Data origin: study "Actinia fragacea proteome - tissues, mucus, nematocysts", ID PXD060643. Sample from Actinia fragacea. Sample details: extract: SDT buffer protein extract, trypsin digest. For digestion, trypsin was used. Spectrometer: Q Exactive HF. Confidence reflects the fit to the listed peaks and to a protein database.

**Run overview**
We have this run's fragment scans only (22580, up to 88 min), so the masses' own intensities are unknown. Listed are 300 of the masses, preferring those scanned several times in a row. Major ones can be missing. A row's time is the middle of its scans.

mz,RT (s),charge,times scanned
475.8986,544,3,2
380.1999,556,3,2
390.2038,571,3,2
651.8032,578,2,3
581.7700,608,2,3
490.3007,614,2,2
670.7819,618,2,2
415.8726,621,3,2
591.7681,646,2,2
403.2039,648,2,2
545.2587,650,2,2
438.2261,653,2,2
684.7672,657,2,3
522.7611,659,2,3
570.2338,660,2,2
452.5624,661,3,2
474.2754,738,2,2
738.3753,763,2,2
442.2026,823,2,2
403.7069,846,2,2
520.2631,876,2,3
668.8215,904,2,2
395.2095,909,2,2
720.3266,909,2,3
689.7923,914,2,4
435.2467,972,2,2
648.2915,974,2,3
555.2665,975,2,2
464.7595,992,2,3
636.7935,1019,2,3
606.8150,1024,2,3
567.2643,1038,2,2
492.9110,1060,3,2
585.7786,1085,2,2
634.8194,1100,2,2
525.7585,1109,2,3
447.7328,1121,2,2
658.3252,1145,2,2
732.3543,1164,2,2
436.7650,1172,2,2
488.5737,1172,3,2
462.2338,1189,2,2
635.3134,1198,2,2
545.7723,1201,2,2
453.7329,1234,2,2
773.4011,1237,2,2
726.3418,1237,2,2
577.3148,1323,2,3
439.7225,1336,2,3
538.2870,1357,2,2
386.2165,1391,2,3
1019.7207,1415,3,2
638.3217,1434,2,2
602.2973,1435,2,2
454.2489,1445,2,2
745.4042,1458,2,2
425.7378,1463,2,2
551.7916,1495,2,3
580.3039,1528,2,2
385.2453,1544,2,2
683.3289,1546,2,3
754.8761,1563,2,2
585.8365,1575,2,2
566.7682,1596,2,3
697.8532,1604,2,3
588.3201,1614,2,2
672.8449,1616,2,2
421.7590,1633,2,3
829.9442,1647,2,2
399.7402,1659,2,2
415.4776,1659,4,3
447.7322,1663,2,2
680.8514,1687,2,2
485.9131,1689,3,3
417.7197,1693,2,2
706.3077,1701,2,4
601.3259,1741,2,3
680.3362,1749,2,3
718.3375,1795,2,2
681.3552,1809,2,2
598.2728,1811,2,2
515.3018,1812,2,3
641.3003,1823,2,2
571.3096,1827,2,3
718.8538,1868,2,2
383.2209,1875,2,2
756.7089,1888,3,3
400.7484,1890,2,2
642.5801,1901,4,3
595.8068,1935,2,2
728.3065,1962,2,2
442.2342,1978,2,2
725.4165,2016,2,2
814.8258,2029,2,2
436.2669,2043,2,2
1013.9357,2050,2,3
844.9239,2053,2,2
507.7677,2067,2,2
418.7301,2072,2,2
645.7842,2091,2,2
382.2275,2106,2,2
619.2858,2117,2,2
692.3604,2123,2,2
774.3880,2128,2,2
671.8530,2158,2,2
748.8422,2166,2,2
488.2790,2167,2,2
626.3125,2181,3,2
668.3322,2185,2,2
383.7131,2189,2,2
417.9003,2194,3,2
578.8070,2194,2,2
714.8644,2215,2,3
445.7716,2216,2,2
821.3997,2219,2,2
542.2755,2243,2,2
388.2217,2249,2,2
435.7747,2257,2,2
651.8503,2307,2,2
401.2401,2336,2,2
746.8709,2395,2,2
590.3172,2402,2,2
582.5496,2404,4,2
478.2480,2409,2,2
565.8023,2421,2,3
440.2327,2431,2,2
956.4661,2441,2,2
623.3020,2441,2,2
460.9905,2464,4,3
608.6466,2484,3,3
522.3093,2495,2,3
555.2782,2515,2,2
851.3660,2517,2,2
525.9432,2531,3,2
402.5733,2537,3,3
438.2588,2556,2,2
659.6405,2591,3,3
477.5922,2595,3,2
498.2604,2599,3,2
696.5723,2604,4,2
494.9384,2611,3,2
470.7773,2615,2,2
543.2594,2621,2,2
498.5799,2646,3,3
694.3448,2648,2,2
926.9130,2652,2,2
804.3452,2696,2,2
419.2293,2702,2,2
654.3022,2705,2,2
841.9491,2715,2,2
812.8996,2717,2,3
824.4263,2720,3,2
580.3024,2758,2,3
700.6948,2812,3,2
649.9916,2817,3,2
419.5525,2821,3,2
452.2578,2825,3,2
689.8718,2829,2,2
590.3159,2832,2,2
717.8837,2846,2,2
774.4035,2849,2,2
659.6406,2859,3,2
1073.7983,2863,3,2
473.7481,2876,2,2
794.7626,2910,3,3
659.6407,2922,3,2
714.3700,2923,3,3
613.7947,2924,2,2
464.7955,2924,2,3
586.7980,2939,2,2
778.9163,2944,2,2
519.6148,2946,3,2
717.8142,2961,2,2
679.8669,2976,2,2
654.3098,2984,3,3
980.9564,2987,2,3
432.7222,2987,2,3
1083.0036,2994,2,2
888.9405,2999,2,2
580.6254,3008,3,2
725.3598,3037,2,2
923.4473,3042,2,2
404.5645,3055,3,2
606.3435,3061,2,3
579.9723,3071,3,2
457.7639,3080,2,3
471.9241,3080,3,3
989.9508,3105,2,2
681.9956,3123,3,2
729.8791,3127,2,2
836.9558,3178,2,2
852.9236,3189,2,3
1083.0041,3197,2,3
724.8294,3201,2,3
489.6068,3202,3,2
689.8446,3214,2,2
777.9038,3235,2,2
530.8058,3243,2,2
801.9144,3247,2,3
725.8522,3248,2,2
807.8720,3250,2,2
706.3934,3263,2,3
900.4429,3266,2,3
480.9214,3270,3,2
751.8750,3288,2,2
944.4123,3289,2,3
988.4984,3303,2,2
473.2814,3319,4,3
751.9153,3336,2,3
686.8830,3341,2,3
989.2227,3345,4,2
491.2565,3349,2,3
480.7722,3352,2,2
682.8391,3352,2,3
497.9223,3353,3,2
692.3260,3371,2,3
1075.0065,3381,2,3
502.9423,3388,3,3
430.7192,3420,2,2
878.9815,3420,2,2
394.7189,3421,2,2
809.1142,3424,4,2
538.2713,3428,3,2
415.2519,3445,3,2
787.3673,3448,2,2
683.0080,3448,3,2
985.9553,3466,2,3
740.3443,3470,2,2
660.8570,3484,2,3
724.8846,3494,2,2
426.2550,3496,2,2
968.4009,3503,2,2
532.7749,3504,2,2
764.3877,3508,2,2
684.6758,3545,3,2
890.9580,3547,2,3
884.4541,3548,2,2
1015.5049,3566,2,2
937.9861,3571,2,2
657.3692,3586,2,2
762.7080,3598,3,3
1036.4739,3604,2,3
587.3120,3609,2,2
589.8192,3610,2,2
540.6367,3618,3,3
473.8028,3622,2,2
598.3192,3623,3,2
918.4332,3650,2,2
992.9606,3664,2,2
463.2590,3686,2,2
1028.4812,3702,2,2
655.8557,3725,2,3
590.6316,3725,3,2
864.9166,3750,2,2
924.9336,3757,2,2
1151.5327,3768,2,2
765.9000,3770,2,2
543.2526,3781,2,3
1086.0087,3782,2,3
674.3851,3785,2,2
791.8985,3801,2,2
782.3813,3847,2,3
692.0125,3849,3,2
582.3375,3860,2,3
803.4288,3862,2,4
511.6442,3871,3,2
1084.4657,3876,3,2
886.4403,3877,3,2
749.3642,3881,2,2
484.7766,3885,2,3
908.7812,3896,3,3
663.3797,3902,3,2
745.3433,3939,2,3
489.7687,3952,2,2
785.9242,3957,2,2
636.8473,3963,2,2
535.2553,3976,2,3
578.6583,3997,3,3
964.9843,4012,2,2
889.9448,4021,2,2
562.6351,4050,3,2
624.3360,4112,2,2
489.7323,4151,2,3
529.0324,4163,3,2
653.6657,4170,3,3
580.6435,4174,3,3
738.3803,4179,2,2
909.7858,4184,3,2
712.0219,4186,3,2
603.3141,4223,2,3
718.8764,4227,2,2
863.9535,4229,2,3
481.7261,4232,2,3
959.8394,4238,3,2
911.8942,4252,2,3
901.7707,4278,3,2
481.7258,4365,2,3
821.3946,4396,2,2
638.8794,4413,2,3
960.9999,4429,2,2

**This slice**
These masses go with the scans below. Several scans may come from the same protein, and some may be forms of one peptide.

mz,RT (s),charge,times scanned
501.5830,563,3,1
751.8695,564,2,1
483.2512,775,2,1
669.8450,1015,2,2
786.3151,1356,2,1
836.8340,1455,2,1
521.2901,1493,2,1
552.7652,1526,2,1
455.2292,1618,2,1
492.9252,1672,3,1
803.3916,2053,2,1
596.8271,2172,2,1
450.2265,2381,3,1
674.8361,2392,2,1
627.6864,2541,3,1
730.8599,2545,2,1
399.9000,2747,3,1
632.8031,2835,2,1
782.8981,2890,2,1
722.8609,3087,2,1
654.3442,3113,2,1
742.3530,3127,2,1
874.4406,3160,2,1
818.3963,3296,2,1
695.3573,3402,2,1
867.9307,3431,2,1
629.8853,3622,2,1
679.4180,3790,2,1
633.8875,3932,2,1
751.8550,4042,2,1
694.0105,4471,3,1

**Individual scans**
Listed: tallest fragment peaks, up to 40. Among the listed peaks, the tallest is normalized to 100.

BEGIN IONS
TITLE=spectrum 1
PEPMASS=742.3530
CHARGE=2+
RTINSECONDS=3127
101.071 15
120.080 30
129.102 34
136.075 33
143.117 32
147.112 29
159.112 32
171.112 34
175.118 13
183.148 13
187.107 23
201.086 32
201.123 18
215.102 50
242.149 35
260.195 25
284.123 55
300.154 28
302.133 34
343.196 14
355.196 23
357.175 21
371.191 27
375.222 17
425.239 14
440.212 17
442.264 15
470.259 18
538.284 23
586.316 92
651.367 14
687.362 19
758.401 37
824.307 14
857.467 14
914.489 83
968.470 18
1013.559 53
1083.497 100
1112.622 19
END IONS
Identified fragments:
m/z 147.11: y1+
m/z 260.20: y2+
m/z 375.22: y3+
m/z 538.28: y4+
m/z 651.37: y5+
m/z 968.47: y8+
m/z 1083.50: y9+
m/z 215.10: b2+
m/z 302.13: b3+
m/z 129.10: y1-H2O+
m/z 284.12: b3-H2O+
m/z 187.11: a2+
m/z 136.08: imm Y
Candidate peptides:
1. VDSVN(deam)GMEIYDIK [0.99]

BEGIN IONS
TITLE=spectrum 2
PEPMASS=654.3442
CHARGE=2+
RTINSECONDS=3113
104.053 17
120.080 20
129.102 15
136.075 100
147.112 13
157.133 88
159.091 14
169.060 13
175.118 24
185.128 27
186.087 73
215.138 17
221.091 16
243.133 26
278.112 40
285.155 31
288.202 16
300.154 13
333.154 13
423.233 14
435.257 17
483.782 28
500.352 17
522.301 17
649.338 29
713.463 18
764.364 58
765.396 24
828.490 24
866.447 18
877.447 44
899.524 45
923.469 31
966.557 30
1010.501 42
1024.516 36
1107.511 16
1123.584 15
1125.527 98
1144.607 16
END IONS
Identified fragments:
m/z 175.12: y1+
m/z 288.20: y2+
m/z 500.35: y4+
m/z 713.46: y6+
m/z 828.49: y7+
m/z 899.52: y8+
m/z 1144.61: y11+
m/z 221.09: b2+
m/z 278.11: b3+
m/z 104.05: imm M
m/z 136.08: imm Y
Candidate peptides:
1. YGGMADNVLVLR [0.99]

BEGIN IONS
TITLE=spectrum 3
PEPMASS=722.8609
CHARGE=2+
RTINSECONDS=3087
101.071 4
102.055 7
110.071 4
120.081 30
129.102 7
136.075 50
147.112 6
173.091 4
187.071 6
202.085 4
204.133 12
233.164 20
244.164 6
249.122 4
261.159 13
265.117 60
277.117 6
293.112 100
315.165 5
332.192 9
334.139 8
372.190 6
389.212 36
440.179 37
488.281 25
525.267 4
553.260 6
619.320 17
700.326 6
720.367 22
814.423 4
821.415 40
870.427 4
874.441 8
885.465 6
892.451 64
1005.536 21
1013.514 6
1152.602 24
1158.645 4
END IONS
Identified fragments:
m/z 147.11: y1+
m/z 204.13: y2+
m/z 332.19: y3+
m/z 389.21: y4+
m/z 488.28: y5+
m/z 619.32: y6+
m/z 720.37: y7+
m/z 821.42: y8+
m/z 892.45: y9+
m/z 1005.54: y10+
m/z 1152.60: y11+
m/z 293.11: b2+
m/z 440.18: b3+
m/z 553.26: b4+
m/z 129.10: y1-H2O+
m/z 315.17: y3-NH3+
m/z 372.19: y4-NH3+
m/z 874.44: y9-H2O+
m/z 265.12: a2+
m/z 525.27: a4+
m/z 173.09: internal AT
m/z 233.16: internal FL-CO
m/z 249.12: internal EF-CO
m/z 261.16: internal FL
m/z 277.12: internal EF
m/z 334.14: internal TTM
m/z 101.07: imm Q
m/z 102.06: imm E
m/z 120.08: imm F
m/z 136.08: imm Y
Candidate peptides:
1. YEFLATTMVGQGK [0.99]

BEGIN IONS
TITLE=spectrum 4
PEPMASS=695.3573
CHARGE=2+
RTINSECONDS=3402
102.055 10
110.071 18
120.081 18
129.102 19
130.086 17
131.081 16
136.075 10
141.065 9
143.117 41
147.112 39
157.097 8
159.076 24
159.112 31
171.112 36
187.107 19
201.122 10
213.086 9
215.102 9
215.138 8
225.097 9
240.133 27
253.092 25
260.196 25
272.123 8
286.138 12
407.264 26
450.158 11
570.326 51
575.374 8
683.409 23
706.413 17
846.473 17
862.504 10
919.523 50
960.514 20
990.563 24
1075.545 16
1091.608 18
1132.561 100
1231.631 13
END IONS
Identified fragments:
m/z 147.11: y1+
m/z 260.20: y2+
m/z 407.26: y3+
m/z 570.33: y4+
m/z 683.41: y5+
m/z 846.47: y6+
m/z 960.51: y7+
m/z 1075.55: y8+
m/z 1132.56: y9+
m/z 1231.63: y10+
m/z 159.08: b2+
m/z 129.10: y1-H2O+
m/z 130.09: y1-NH3+
m/z 141.07: b2-H2O+
m/z 240.13: b3-H2O+
m/z 131.08: a2+
m/z 157.10: internal VG
m/z 159.11: internal SV-CO
m/z 187.11: internal SV
m/z 272.12: internal VGD
m/z 450.16: internal GDNY
m/z 120.08: imm F
m/z 136.08: imm Y
Candidate peptides:
1. ASVGDNYIYFIK [0.99]

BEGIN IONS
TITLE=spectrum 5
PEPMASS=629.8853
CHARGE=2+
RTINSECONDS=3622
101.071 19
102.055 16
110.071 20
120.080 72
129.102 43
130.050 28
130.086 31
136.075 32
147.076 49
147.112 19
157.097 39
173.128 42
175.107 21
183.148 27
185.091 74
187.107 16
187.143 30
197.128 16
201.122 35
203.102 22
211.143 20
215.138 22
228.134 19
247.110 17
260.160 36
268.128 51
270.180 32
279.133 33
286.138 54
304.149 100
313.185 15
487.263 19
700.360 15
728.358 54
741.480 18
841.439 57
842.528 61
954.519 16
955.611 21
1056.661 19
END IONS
Identified fragments:
m/z 147.11: y1+
m/z 741.48: y7+
m/z 842.53: y8+
m/z 955.61: y9+
m/z 1056.66: y10+
m/z 203.10: b2+
m/z 304.15: b3+
m/z 129.10: y1-H2O+
m/z 130.09: y1-NH3+
m/z 185.09: b2-H2O+
m/z 286.14: b3-H2O+
m/z 175.11: a2+
Candidate peptides:
1. TTTITIPLLGTK [0.90]

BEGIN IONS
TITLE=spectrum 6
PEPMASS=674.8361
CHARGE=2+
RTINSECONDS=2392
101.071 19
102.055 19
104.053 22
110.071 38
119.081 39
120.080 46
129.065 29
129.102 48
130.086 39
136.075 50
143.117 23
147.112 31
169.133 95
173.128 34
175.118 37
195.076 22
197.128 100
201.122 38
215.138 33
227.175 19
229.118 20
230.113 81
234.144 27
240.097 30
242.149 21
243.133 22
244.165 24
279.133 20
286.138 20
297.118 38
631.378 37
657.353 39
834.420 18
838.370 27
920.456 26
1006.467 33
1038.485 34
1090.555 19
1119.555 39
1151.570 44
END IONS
Identified fragments:
m/z 147.11: y1+
m/z 834.42: y6+
m/z 1006.47: y8+
m/z 1119.56: y9+
m/z 230.11: b2+
m/z 129.10: y1-H2O+
m/z 130.09: y1-NH3+
m/z 286.14: internal LGD
m/z 101.07: imm Q
m/z 110.07: imm H
m/z 120.08: imm F
Candidate peptides:
1. TQLGDFFQQHK [0.90]

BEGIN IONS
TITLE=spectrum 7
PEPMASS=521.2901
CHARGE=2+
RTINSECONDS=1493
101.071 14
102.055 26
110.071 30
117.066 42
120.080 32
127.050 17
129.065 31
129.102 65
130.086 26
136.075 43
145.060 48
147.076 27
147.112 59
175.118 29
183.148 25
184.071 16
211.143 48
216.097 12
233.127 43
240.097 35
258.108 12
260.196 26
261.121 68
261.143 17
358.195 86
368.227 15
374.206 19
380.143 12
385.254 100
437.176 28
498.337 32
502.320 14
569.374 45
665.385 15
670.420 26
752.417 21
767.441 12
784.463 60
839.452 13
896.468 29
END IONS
Identified fragments:
m/z 175.12: y1+
m/z 385.25: y3+
m/z 498.34: y4+
m/z 569.37: y5+
m/z 670.42: y6+
m/z 784.46: y7+
m/z 258.11: b2+
m/z 368.23: y3-NH3+
m/z 767.44: y7-NH3+
m/z 240.10: b2-H2O+
m/z 102.06: a1+
m/z 101.07: imm Q
Candidate peptides:
1. EQNTAIPLR [0.99]

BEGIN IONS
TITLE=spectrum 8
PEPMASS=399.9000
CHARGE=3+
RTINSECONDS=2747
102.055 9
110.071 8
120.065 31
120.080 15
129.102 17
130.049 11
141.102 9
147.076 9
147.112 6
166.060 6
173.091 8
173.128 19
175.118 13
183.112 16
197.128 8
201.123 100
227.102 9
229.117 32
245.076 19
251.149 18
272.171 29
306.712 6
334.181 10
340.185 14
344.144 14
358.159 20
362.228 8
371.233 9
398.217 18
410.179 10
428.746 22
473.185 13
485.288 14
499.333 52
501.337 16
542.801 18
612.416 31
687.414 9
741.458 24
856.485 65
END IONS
Identified fragments:
m/z 175.12: y1+
m/z 272.17: y2+
m/z 499.33: y4+
m/z 612.42: y5+
m/z 306.71: y5++
m/z 741.46: y6+
m/z 371.23: y6++
m/z 856.49: y7+
m/z 428.75: y7++
m/z 485.29: y8++
m/z 542.80: y9++
m/z 229.12: b2+
m/z 362.23: y6-H2O++
m/z 201.12: a2+
m/z 245.08: internal DE
m/z 344.14: internal DID
m/z 358.16: internal IDE
m/z 473.19: internal DIDE
m/z 102.06: imm E
Candidate peptides:
1. LDIDELVKPR [0.99]

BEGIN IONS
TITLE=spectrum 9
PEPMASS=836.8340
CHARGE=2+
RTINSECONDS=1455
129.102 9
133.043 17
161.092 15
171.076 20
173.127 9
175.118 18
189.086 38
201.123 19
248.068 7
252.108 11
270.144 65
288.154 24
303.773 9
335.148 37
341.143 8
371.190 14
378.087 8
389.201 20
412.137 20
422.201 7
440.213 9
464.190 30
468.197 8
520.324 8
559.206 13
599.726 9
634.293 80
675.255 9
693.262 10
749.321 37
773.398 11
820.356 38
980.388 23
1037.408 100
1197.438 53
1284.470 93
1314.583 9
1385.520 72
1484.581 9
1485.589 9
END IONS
Identified fragments:
m/z 175.12: y1+
m/z 335.15: y2+
m/z 464.19: y3+
m/z 634.29: y5+
m/z 749.32: y6+
m/z 820.36: y7+
m/z 980.39: y8+
m/z 1037.41: y9+
m/z 1197.44: y10+
m/z 1284.47: y11+
m/z 1385.52: y12+
m/z 693.26: y12++
m/z 1484.58: y13+
m/z 189.09: b2+
m/z 288.15: b3+
m/z 389.20: b4+
m/z 171.08: b2-H2O+
m/z 270.14: b3-H2O+
m/z 371.19: b4-H2O+
m/z 161.09: a2+
m/z 173.13: internal VT-CO
m/z 201.12: internal VT
m/z 248.07: internal SC(cam)
m/z 378.09: internal C(cam)GC(cam)
m/z 133.04: imm C(cam)
m/z 1485.59: y13+ isotope
Candidate peptides:
1. TSVTSC(cam)GC(cam)ADGLEC(cam)R [0.90]

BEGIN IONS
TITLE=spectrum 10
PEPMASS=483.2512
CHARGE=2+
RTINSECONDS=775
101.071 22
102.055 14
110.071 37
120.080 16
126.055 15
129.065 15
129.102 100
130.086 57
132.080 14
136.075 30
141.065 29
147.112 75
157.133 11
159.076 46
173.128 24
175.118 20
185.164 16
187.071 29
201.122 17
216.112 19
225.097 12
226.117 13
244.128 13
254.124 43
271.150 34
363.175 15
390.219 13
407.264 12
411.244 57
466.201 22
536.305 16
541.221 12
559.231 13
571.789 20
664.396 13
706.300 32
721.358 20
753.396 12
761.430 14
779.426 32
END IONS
Identified fragments:
m/z 147.11: y1+
m/z 407.26: y3+
m/z 536.31: y4+
m/z 664.40: y5+
m/z 779.43: y6+
m/z 390.22: y6++
m/z 187.07: b2+
m/z 559.23: b5+
m/z 706.30: b6+
m/z 129.10: y1-H2O+
m/z 130.09: y1-NH3+
m/z 541.22: b5-H2O+
m/z 159.08: a2+
m/z 102.06: imm E
m/z 120.08: imm F
Candidate peptides:
1. GEDKEFIK [0.99]

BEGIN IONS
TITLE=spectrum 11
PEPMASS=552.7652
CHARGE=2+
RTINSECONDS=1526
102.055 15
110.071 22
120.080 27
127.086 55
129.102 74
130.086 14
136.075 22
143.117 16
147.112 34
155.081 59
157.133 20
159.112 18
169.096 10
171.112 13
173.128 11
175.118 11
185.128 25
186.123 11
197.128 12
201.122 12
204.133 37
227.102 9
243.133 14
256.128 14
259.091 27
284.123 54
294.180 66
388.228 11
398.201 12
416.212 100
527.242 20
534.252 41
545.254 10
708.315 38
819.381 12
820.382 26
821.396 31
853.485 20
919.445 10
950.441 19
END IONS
Identified fragments:
m/z 147.11: y1+
m/z 204.13: y2+
m/z 416.21: y4+
m/z 545.25: y5+
m/z 708.32: y6+
m/z 821.40: y7+
m/z 950.44: y8+
m/z 155.08: b2+
m/z 284.12: b3+
m/z 129.10: y1-H2O+
m/z 130.09: y1-NH3+
m/z 186.12: y2-H2O+
m/z 398.20: y4-H2O+
m/z 527.24: y5-H2O+
m/z 127.09: a2+
m/z 256.13: a3+
m/z 227.10: internal PE
m/z 243.13: internal EL
m/z 102.06: imm E
m/z 136.08: imm Y
Candidate peptides:
1. GPELYEPDGK [0.99]

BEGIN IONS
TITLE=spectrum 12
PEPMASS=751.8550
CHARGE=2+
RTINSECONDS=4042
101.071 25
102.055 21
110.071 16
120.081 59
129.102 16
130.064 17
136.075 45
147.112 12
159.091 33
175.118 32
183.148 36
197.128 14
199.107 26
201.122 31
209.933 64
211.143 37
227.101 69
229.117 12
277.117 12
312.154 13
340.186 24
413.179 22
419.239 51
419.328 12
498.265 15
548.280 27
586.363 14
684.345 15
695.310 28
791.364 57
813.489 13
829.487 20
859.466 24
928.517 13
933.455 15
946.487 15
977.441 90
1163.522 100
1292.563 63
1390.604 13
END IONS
Identified fragments:
m/z 175.12: y1+
m/z 419.24: y3+
m/z 548.28: y4+
m/z 791.36: y6+
m/z 977.44: y7+
m/z 1163.52: y8+
m/z 1292.56: y9+
m/z 695.31: y10++
m/z 211.14: b2+
m/z 340.19: b3+
m/z 183.15: a2+
m/z 199.11: internal PE-CO
m/z 227.10: internal PE
m/z 413.18: internal PEW
m/z 102.06: imm E
m/z 120.08: imm F
m/z 159.09: imm W
Candidate peptides:
1. LPEWWNEEPFR [0.99]

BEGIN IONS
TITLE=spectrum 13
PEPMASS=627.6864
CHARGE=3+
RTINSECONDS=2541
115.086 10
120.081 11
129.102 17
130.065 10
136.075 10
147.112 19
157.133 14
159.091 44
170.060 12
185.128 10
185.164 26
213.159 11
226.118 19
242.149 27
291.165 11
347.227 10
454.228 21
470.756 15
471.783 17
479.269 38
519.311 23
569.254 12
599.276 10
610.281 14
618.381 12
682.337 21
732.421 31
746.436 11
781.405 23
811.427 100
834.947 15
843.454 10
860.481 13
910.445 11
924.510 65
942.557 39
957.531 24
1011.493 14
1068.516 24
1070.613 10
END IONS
Identified fragments:
m/z 147.11: y1+
m/z 347.23: y3+
m/z 519.31: y5+
m/z 618.38: y6+
m/z 732.42: y7+
m/z 860.48: y8+
m/z 957.53: y9+
m/z 479.27: y9++
m/z 1070.61: y10+
m/z 834.95: y15++
m/z 213.16: b2+
m/z 811.43: b7+
m/z 924.51: b8+
m/z 129.10: y1-H2O+
m/z 843.45: y8-NH3+
m/z 470.76: y9-NH3++
m/z 185.16: a2+
m/z 226.12: internal PQ
m/z 454.23: internal DLPQ
Candidate peptides:
1. LVTRPEDLPQNVTASIK [0.99]

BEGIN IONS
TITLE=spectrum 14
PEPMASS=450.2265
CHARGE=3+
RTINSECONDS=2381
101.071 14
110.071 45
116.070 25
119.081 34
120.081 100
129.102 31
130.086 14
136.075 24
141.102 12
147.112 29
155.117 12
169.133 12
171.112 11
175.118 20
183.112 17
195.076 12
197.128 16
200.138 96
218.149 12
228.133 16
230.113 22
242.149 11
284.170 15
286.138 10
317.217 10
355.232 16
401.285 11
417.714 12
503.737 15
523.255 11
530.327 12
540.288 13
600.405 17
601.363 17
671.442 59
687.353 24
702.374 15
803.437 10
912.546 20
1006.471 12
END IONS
The same neutral mass as scan 6, at another charge and at about the same time. Recurring here: that scan's b2+, y1+ and y8+.
Identified fragments:
m/z 147.11: y1+
m/z 284.17: y2+
m/z 540.29: y4+
m/z 687.35: y5+
m/z 417.71: y6++
m/z 1006.47: y8+
m/z 503.74: y8++
m/z 230.11: b2+
m/z 129.10: y1-H2O+
m/z 130.09: y1-NH3+
m/z 523.26: y4-NH3+
m/z 286.14: internal LGD
m/z 101.07: imm Q
m/z 110.07: imm H
m/z 120.08: imm F
Candidate peptides:
1. TQLGDFFQQHK [0.99]
Probably mixed in: APEHPTIAEILR, 3+, precursor 449.59. Ions: y1+ 175.12, y3+ 401.29, y4+ 530.33, y5+ 601.36, y8+ 912.55

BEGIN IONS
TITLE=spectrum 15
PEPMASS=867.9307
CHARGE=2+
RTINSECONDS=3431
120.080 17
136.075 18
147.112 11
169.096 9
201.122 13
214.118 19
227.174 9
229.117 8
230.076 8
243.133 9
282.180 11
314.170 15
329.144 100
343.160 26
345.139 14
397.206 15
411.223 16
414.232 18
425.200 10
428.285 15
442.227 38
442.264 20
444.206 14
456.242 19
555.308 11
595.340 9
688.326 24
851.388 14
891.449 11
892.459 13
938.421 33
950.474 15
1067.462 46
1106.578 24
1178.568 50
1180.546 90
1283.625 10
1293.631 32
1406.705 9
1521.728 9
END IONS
Identified fragments:
m/z 147.11: y1+
m/z 411.22: y3+
m/z 688.33: y6+
m/z 851.39: y7+
m/z 938.42: y8+
m/z 1067.46: y9+
m/z 1180.55: y10+
m/z 1293.63: y11+
m/z 1406.71: y12+
m/z 1521.73: y13+
m/z 214.12: b2+
m/z 329.14: b3+
m/z 442.23: b4+
m/z 555.31: b5+
m/z 425.20: b4-NH3+
m/z 414.23: a4+
m/z 201.12: internal DL-CO
m/z 227.17: internal LI
m/z 229.12: internal DL
m/z 230.08: internal ND
m/z 243.13: internal LE
m/z 343.16: internal NDL
m/z 456.24: internal NDLI
m/z 136.08: imm Y
Candidate peptides:
1. VNDLILESYGGYTYK [0.99]

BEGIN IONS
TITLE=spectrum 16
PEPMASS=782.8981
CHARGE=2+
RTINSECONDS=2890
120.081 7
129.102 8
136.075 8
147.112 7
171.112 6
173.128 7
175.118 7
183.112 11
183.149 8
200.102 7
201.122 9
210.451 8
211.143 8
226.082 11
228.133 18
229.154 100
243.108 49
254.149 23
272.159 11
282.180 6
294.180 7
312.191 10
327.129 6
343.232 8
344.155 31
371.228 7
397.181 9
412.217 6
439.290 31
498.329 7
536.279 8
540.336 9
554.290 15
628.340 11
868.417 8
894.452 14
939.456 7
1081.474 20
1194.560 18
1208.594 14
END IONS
Identified fragments:
m/z 147.11: y1+
m/z 1081.47: y9+
m/z 1194.56: y10+
m/z 201.12: b2+
m/z 272.16: b3+
m/z 371.23: b4+
m/z 129.10: y1-H2O+
m/z 183.11: b2-H2O+
m/z 254.15: b3-H2O+
m/z 173.13: a2+
m/z 343.23: a4+
m/z 120.08: imm F
Candidate peptides:
1. VTAVIDENSFDNIK [0.90]

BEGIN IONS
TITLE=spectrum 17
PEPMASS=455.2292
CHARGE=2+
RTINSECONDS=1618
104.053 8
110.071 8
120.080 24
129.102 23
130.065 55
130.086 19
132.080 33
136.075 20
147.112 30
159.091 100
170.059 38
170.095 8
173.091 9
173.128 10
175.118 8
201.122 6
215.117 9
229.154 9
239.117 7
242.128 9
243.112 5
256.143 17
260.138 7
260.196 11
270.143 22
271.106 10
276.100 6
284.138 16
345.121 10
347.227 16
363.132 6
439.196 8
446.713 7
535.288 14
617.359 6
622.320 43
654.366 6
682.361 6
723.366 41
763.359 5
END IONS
Identified fragments:
m/z 147.11: y1+
m/z 260.20: y2+
m/z 347.23: y3+
m/z 535.29: y5+
m/z 622.32: y6+
m/z 723.37: y7+
m/z 129.10: y1-H2O+
m/z 130.09: y1-NH3+
m/z 260.14: a2+
m/z 446.71: p-NH3++
m/z 173.13: internal SI-CO
m/z 201.12: internal SI
m/z 276.10: internal SGM
m/z 363.13: internal SGMS
m/z 104.05: imm M
m/z 159.09: imm W
Candidate peptides:
1. WTSGMSIK [0.99]

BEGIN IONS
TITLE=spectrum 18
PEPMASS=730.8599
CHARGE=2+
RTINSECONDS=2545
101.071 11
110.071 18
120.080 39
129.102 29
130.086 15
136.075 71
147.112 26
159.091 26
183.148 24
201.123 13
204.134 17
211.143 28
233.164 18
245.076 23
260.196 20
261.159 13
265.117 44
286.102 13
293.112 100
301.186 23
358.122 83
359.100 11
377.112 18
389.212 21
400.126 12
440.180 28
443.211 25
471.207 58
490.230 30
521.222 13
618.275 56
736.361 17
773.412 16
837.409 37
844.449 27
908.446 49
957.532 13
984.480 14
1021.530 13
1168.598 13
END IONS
Against scan 3, this peptide measures about 16.00 Da heavier. Shared peaks include scan 3's b2+, b3+, y1+, y2+ and y4+. Shifted by that mass: scan 3's y7+ to 736.36, y8+ to 837.41, y9+ to 908.45, y10+ to 1021.53, y11+ to 1168.60.
Identified fragments:
m/z 147.11: y1+
m/z 204.13: y2+
m/z 389.21: y4+
m/z 736.36: y7+
m/z 837.41: y8+
m/z 908.45: y9+
m/z 1021.53: y10+
m/z 1168.60: y11+
m/z 293.11: b2+
m/z 440.18: b3+
m/z 129.10: y1-H2O+
m/z 130.09: y1-NH3+
m/z 773.41: y8-CH4SO+
m/z 844.45: y9-CH4SO+
m/z 957.53: y10-CH4SO+
m/z 265.12: a2+
m/z 233.16: internal FL-CO
m/z 261.16: internal FL
m/z 101.07: imm Q
m/z 120.08: imm F
m/z 136.08: imm Y
Candidate peptides:
1. YEFLATTM(ox)VGQGK [0.99]

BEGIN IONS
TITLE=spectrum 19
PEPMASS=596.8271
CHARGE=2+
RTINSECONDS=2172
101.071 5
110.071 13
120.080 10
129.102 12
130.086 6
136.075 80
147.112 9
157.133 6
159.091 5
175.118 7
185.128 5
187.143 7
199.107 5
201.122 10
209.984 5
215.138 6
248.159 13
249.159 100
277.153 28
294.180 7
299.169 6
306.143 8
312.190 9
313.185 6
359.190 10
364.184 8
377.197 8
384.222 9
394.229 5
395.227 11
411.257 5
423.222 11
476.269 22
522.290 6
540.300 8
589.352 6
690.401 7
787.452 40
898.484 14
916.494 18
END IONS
Identified fragments:
m/z 147.11: y1+
m/z 248.16: y2+
m/z 377.20: y3+
m/z 476.27: y4+
m/z 589.35: y5+
m/z 690.40: y6+
m/z 787.45: y7+
m/z 394.23: y7++
m/z 916.49: y8+
m/z 277.15: b2+
m/z 129.10: y1-H2O+
m/z 130.09: y1-NH3+
m/z 359.19: y3-H2O+
m/z 898.48: y8-H2O+
m/z 249.16: a2+
m/z 187.14: internal TI-CO
m/z 199.11: internal PT
m/z 215.14: internal TI
m/z 294.18: internal PTI-H2O
m/z 312.19: internal PTI
m/z 411.26: internal PTIV
m/z 540.30: internal PTIVE
m/z 136.08: imm Y
Candidate peptides:
1. YIEPTIVETK [0.99]

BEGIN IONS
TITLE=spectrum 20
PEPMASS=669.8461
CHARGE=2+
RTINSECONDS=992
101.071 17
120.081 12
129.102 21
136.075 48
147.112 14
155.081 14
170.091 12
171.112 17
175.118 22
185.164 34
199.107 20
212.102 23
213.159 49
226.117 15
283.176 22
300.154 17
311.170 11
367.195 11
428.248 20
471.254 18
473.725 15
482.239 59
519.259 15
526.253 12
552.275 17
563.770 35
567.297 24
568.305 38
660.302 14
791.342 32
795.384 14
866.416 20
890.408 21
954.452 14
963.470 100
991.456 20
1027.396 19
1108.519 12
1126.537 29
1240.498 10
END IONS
Identified fragments:
m/z 175.12: y1+
m/z 567.30: y5+
m/z 795.38: y7+
m/z 866.42: y8+
m/z 963.47: y9+
m/z 482.24: y9++
m/z 1126.54: y10+
m/z 563.77: y10++
m/z 213.16: b2+
m/z 473.73: y9-NH3++
m/z 1108.52: y10-H2O+
m/z 185.16: a2+
m/z 171.11: internal PT-CO
m/z 199.11: internal PT
m/z 212.10: internal NP
m/z 136.08: imm Y
Candidate peptides:
1. IVYPANNPTGHR [0.99]

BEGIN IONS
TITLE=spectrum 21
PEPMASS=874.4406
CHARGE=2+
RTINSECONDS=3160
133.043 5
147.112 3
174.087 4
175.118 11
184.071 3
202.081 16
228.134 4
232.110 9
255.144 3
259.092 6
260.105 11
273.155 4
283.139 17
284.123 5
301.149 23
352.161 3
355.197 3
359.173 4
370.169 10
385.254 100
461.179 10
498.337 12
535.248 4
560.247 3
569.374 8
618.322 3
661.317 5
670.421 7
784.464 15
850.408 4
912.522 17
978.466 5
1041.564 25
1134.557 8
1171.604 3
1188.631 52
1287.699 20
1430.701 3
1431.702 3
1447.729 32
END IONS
Compared with scan 7, the neutral mass is about 706.30 Da heavier. Shared peaks include that scan's y1+, y3+, y4+, y5+, y6+ and y7+.
Identified fragments:
m/z 175.12: y1+
m/z 385.25: y3+
m/z 498.34: y4+
m/z 569.37: y5+
m/z 670.42: y6+
m/z 784.46: y7+
m/z 912.52: y8+
m/z 1041.56: y9+
m/z 1188.63: y10+
m/z 1287.70: y11+
m/z 1447.73: y12+
m/z 202.08: b2+
m/z 301.15: b3+
m/z 461.18: b4+
m/z 560.25: b5+
m/z 1171.60: y10-NH3+
m/z 1430.70: y12-NH3+
m/z 184.07: b2-H2O+
m/z 283.14: b3-H2O+
m/z 284.12: b3-NH3+
m/z 174.09: a2+
m/z 273.16: a3+
m/z 232.11: internal VC(cam)-CO
m/z 260.11: internal VC(cam)
m/z 359.17: internal VC(cam)V
m/z 133.04: imm C(cam)
m/z 1431.70: y12-NH3+ isotope
Candidate peptides:
1. NSVC(cam)VFEQNTAIPLR [0.99]

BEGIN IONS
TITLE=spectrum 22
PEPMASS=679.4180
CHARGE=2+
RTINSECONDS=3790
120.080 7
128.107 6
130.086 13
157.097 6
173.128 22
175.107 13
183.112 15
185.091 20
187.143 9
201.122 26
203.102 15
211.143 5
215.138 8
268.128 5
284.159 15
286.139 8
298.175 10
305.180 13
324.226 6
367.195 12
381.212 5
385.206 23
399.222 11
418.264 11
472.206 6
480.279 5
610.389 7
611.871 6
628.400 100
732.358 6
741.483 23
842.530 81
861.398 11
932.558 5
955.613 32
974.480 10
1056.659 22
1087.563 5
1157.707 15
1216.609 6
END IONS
Relative to scan 5, the neutral mass is about 99.07 Da heavier. The peaks in common include that scan's y7+, y8+, y9+ and y10+.
Identified fragments:
m/z 305.18: y3+
m/z 418.26: y4+
m/z 628.40: y6+
m/z 741.48: y7+
m/z 842.53: y8+
m/z 955.61: y9+
m/z 1056.66: y10+
m/z 1157.71: y11+
m/z 201.12: b2+
m/z 130.09: y1-NH3+
m/z 610.39: y6-H2O+
m/z 183.11: b2-H2O+
m/z 284.16: b3-H2O+
m/z 385.21: b4-H2O+
m/z 173.13: a2+
m/z 175.11: internal TT-CO
m/z 185.09: internal TT-H2O
m/z 187.14: internal TI-CO
m/z 203.10: internal TT
m/z 211.14: internal IP
m/z 215.14: internal TI
m/z 324.23: internal IPL
Candidate peptides:
1. VTTTITIPLLGTK [0.99]

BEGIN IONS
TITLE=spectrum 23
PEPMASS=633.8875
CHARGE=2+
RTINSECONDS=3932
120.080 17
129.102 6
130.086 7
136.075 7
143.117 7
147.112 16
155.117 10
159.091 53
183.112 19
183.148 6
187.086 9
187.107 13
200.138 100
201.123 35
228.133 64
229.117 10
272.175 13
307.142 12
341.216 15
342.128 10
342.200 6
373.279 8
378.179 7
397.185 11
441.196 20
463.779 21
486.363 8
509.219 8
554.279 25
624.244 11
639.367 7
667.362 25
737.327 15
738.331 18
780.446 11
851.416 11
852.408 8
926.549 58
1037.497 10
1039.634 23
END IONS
Identified fragments:
m/z 147.11: y1+
m/z 373.28: y3+
m/z 486.36: y4+
m/z 926.55: y8+
m/z 463.78: y8++
m/z 1039.63: y9+
m/z 228.13: b2+
m/z 341.22: b3+
m/z 129.10: y1-H2O+
m/z 130.09: y1-NH3+
m/z 200.14: a2+
m/z 201.12: internal EV-CO
m/z 229.12: internal EV
m/z 342.13: internal PDE
m/z 342.20: internal EVI
m/z 441.20: internal PDEV
m/z 554.28: internal PDEVI
m/z 667.36: internal PDEVIL
Candidate peptides:
1. NILPDEVILLK [0.99]

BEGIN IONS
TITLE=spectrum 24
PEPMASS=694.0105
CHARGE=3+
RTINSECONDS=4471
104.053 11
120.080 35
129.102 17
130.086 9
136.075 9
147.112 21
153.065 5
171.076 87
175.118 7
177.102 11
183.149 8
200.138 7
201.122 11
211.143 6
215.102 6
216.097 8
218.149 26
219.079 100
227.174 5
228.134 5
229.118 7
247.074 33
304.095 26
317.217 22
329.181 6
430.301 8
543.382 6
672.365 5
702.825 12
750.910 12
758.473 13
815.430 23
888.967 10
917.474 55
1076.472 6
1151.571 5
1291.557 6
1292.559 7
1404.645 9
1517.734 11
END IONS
Identified fragments:
m/z 147.11: y1+
m/z 218.15: y2+
m/z 317.22: y3+
m/z 430.30: y4+
m/z 543.38: y5+
m/z 758.47: y7+
m/z 750.91: y13++
m/z 815.43: y14++
m/z 888.97: y15++
m/z 917.47: y16++
m/z 247.07: b2+
m/z 304.10: b3+
m/z 129.10: y1-H2O+
m/z 130.09: y1-NH3+
m/z 200.14: y2-H2O+
m/z 201.12: y2-NH3+
m/z 219.08: a2+
m/z 216.10: internal SQ
m/z 227.17: internal LI
m/z 329.18: internal LSQ
m/z 104.05: imm M
m/z 120.08: imm F
Candidate peptides:
1. DMGFEDDRGWLSQLIVAK [0.99]

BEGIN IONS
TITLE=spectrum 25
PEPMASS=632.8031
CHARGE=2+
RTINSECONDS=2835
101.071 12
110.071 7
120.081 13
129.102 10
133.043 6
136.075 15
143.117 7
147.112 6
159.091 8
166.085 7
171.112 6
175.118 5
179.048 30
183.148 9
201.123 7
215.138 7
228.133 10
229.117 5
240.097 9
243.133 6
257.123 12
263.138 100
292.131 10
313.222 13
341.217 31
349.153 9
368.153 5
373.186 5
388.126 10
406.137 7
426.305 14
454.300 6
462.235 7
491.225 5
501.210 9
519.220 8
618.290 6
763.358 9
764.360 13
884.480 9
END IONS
Identified fragments:
m/z 166.09: y1+
m/z 263.14: y2+
m/z 406.14: b4+
m/z 519.22: b5+
m/z 618.29: b6+
m/z 373.19: y3-H2O+
m/z 388.13: b4-H2O+
m/z 501.21: b5-H2O+
m/z 133.04: a1+
m/z 491.23: a5+
m/z 341.22: internal IVQ
m/z 101.07: imm Q
m/z 120.08: imm F
Candidate peptides:
1. C(cam)TGSIVQQQPF [0.99]

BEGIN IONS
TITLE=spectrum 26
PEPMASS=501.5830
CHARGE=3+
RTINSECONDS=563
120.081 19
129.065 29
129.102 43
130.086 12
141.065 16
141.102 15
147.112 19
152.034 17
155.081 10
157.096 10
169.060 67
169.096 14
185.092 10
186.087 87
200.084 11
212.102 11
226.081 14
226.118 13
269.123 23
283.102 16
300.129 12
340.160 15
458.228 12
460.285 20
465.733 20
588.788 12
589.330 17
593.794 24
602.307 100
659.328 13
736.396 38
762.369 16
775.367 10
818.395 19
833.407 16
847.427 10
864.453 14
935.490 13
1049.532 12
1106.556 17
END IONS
Identified fragments:
m/z 147.11: y1+
m/z 460.29: y4+
m/z 589.33: y5+
m/z 736.40: y6+
m/z 864.45: y7+
m/z 935.49: y8+
m/z 1049.53: y9+
m/z 1106.56: y10+
m/z 602.31: y11++
m/z 659.33: y12++
m/z 186.09: b2+
m/z 300.13: b3+
m/z 129.10: y1-H2O+
m/z 130.09: y1-NH3+
m/z 847.43: y7-NH3+
m/z 593.79: y11-NH3++
m/z 169.06: b2-NH3+
m/z 283.10: b3-NH3+
m/z 155.08: internal PG
m/z 212.10: internal NP
m/z 269.12: internal NPG
m/z 340.16: internal QNP
m/z 120.08: imm F
Candidate peptides:
1. GQNPGNAQFEANKK [0.99]

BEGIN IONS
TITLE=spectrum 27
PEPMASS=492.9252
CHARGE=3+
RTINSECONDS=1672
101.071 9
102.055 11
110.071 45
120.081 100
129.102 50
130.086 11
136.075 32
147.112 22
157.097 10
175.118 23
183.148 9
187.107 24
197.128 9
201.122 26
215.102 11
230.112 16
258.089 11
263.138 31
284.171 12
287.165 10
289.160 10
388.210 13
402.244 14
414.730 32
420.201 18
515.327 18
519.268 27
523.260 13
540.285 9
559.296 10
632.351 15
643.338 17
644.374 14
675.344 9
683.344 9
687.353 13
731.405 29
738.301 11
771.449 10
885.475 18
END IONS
Compared with scan 14, this peptide measures about 128.10 Da heavier. Shared peaks include that scan's y1+, y2+, y4+ and y5+.
Identified fragments:
m/z 147.11: y1+
m/z 284.17: y2+
m/z 540.29: y4+
m/z 687.35: y5+
m/z 643.34: b6+
m/z 129.10: y1-H2O+
m/z 130.09: y1-NH3+
m/z 523.26: y4-NH3+
m/z 101.07: imm Q
m/z 110.07: imm H
m/z 120.08: imm F
Candidate peptides:
1. KTQLGDFFQQHK [0.90]

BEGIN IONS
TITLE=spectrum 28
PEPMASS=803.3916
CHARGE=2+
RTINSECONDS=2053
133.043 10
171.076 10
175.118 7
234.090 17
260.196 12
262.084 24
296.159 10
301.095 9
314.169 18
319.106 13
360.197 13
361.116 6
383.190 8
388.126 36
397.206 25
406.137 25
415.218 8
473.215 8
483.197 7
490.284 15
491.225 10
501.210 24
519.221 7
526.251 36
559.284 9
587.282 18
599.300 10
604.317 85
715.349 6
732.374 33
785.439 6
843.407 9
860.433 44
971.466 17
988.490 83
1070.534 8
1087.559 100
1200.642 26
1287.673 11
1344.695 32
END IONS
Compared with scan 25, the neutral mass is about 341.18 Da heavier. The peaks in common include scan 25's b4+ and b5+. Shifted by that mass: that scan's y2+ to 604.32 (y6+ here).
Identified fragments:
m/z 175.12: y1+
m/z 360.20: y4+
m/z 604.32: y6+
m/z 732.37: y7+
m/z 860.43: y8+
m/z 988.49: y9+
m/z 1087.56: y10+
m/z 1200.64: y11+
m/z 1287.67: y12+
m/z 1344.70: y13+
m/z 262.08: b2+
m/z 319.11: b3+
m/z 406.14: b4+
m/z 519.22: b5+
m/z 715.35: y7-NH3+
m/z 843.41: y8-NH3+
m/z 971.47: y9-NH3+
m/z 1070.53: y10-NH3+
m/z 301.10: b3-H2O+
m/z 388.13: b4-H2O+
m/z 501.21: b5-H2O+
m/z 133.04: a1+
m/z 234.09: a2+
m/z 491.23: a5+
Candidate peptides:
1. C(cam)TGSIVQQQPFGGAR [0.99]

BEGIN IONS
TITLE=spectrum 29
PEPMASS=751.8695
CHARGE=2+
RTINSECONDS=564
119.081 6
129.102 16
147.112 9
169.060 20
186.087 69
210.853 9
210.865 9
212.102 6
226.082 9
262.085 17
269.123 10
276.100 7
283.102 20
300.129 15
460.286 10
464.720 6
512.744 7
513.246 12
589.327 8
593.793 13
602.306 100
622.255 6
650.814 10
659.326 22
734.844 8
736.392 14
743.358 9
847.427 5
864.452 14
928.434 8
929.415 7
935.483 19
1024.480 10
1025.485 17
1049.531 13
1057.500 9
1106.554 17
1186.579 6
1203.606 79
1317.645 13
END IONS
The same neutral mass as scan 26, at another charge and at about the same time. Shared peaks include that scan's y5+, y6+, y7+, y8+, y9+, y10+, y11++ and y12++.
Identified fragments:
m/z 147.11: y1+
m/z 460.29: y4+
m/z 589.33: y5+
m/z 736.39: y6+
m/z 864.45: y7+
m/z 935.48: y8+
m/z 1049.53: y9+
m/z 1106.55: y10+
m/z 1203.61: y11+
m/z 602.31: y11++
m/z 1317.65: y12+
m/z 659.33: y12++
m/z 186.09: b2+
m/z 300.13: b3+
m/z 129.10: y1-H2O+
m/z 847.43: y7-NH3+
m/z 1186.58: y11-NH3+
m/z 593.79: y11-NH3++
m/z 650.81: y12-NH3++
m/z 169.06: b2-NH3+
m/z 283.10: b3-NH3+
m/z 622.26: b7-NH3+
m/z 743.36: p-NH3++
m/z 212.10: internal NP
m/z 269.12: internal NPG
Candidate peptides:
1. GQNPGNAQFEANKK [0.99]

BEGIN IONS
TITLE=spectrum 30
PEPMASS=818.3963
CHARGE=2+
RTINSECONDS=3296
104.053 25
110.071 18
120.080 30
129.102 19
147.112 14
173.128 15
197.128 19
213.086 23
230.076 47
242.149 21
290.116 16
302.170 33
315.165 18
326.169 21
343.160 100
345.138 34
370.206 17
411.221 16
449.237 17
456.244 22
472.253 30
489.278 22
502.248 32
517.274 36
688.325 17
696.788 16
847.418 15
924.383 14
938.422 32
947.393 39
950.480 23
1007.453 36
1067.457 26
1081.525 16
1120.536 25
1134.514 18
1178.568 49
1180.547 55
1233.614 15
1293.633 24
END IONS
Against scan 15, the neutral mass is about 99.07 Da lighter. Shared peaks include that scan's y1+, y3+, y6+, y8+, y9+, y10+ and y11+. Moved by the same mass: that scan's b3+ to 230.08 (b2+ here), b4+ to 343.16 (b3+ here), b5+ to 456.24 (b4+ here).
Identified fragments:
m/z 147.11: y1+
m/z 411.22: y3+
m/z 688.33: y6+
m/z 938.42: y8+
m/z 1067.46: y9+
m/z 1180.55: y10+
m/z 1293.63: y11+
m/z 230.08: b2+
m/z 343.16: b3+
m/z 456.24: b4+
m/z 129.10: y1-H2O+
m/z 315.17: a3+
Candidate peptides:
1. NDLILESYGGYTYK [0.99]

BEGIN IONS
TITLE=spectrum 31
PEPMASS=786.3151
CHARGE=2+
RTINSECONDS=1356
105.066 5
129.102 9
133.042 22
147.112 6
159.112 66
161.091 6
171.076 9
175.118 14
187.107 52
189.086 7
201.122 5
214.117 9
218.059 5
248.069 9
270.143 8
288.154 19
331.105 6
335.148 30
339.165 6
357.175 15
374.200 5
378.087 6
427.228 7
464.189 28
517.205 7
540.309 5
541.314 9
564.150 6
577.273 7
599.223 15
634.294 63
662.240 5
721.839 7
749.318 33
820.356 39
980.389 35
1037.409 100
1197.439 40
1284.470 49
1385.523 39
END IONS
Relative to scan 9, this peptide measures about 101.04 Da lighter. The peaks in common include scan 9's y5+, y6+, y7+, y8+, y9+, y10+, y11+ and y12+.
Identified fragments:
m/z 175.12: y1+
m/z 335.15: y2+
m/z 464.19: y3+
m/z 577.27: y4+
m/z 634.29: y5+
m/z 749.32: y6+
m/z 820.36: y7+
m/z 980.39: y8+
m/z 1037.41: y9+
m/z 1197.44: y10+
m/z 599.22: y10++
m/z 1284.47: y11+
m/z 1385.52: y12+
m/z 187.11: b2+
m/z 288.15: b3+
m/z 270.14: b3-H2O+
m/z 357.18: b4-H2O+
m/z 517.21: b5-H2O+
m/z 159.11: a2+
m/z 161.09: internal TS-CO
m/z 171.08: internal TS-H2O
m/z 189.09: internal TS
m/z 201.12: internal VT
m/z 218.06: internal C(cam)G
m/z 248.07: internal SC(cam)
m/z 378.09: internal C(cam)GC(cam)
m/z 133.04: imm C(cam)
Candidate peptides:
1. SVTSC(cam)GC(cam)ADGLEC(cam)R [0.99]

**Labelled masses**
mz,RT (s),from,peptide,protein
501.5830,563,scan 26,GQNPGNAQFEANKK,Uncharacterized protein LOC116290842 (A0A6P8HFQ7)
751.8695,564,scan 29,GQNPGNAQFEANKK,Uncharacterized protein LOC116290842 (A0A6P8HFQ7)
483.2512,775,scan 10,GEDKEFIK,Multifunctional fusion protein (A0A6P8HW32)
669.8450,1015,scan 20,IVYPANNPTGHR,Amine oxidase (A0A6P8J5B0)
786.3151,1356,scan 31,SVTSC(cam)GC(cam)ADGLEC(cam)R,Uncharacterized protein LOC116303313 (A0A6P8IQZ6)
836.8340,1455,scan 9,TSVTSC(cam)GC(cam)ADGLEC(cam)R,Uncharacterized protein LOC116303313 (A0A6P8IQZ6)
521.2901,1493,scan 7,EQNTAIPLR,Amine oxidase (A0A6P8J5B0)
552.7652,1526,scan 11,GPELYEPDGK,Amine oxidase (A0A6P8J5B0)
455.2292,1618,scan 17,WTSGMSIK,Multifunctional fusion protein (A0A6P8HW32)
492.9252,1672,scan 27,KTQLGDFFQQHK,Serrate RNA effector molecule homolog isoform X1 (A0A6P8HFQ9)
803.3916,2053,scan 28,C(cam)TGSIVQQQPFGGAR,Multifunctional fusion protein (A0A6P8HW32)
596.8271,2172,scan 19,YIEPTIVETK,Multifunctional fusion protein (A0A6P8HW32)
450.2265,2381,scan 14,TQLGDFFQQHK,Serrate RNA effector molecule homolog isoform X1 (A0A6P8HFQ9)
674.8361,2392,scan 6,TQLGDFFQQHK,Serrate RNA effector molecule homolog isoform X1 (A0A6P8HFQ9)
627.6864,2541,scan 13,LVTRPEDLPQNVTASIK,Adenylate kinase 9-like (A0A6P8JCG9)
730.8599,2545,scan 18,YEFLATTM(ox)VGQGK,Multifunctional fusion protein (A0A6P8HW32)
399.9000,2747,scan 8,LDIDELVKPR,Adenylate kinase 9-like (A0A6P8JCG9)
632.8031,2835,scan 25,C(cam)TGSIVQQQPF,Multifunctional fusion protein (A0A6P8HW32)
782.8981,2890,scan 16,VTAVIDENSFDNIK,Multifunctional fusion protein (A0A6P8HW32)
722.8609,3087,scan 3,YEFLATTMVGQGK,Multifunctional fusion protein (A0A6P8HW32)
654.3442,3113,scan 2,YGGMADNVLVLR,Amine oxidase (A0A6P8J5B0)
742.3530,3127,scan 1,VDSVN(deam)GMEIYDIK,Amine oxidase (A0A6P8J5B0)
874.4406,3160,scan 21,NSVC(cam)VFEQNTAIPLR,Amine oxidase (A0A6P8J5B0)
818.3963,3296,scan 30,NDLILESYGGYTYK,Amine oxidase (A0A6P8J5B0)
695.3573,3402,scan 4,ASVGDNYIYFIK,Amine oxidase (A0A6P8J5B0)
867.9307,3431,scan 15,VNDLILESYGGYTYK,Amine oxidase (A0A6P8J5B0)
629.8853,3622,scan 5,TTTITIPLLGTK,Uncharacterized protein LOC116303313 (A0A6P8IQZ6)
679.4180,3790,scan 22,VTTTITIPLLGTK,Uncharacterized protein LOC116303313 (A0A6P8IQZ6)
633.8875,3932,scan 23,NILPDEVILLK,Adenylate kinase 9-like (A0A6P8JCG9)
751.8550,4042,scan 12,LPEWWNEEPFR,Adenylate kinase 9-like (A0A6P8JCG9)
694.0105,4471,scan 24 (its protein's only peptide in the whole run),DMGFEDDRGWLSQLIVAK,Sequestosome-1-like (A0A6P8HLP8) (rests on one peptide)

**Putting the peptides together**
- Scans 1, 2, 4, 7, 11, 15, 20, 21 and 30: 9 peptides of Amine oxidase (LOC116308551, A0A6P8J5B0, Actinia tenebrosa). These scans cover residues 115-126, 170-181, 219-233, 349-358, 378-390, 464-478 and 492-503 of its 801 residues.
- Scans 3, 10, 16, 17, 18, 19, 25 and 28: 7 peptides of Multifunctional fusion protein (LOC116293545, A0A6P8HW32, Actinia tenebrosa). These scans cover residues 131-143, 379-392, 419-428, 475-482, 501-515 and 532-539 of its 554 residues.
- Scans 5, 9, 22 and 31: 4 peptides of Uncharacterized protein LOC116303313 (LOC116303313, A0A6P8IQZ6, Actinia tenebrosa). These scans cover residues 59-73 and 168-180 of its 190 residues.
- Scans 6, 14 and 27: 2 peptides of Serrate RNA effector molecule homolog isoform X1 (LOC116292141, A0A6P8HFQ9, Actinia tenebrosa). These scans cover residues 185-196 of its 1183 residues.
- Scans 8, 12, 13 and 23: 4 peptides of Adenylate kinase 9-like (LOC116308064, A0A6P8JCG9, Actinia tenebrosa). These scans cover residues 236-252, 432-441, 620-630 and 1056-1066 of its 1857 residues.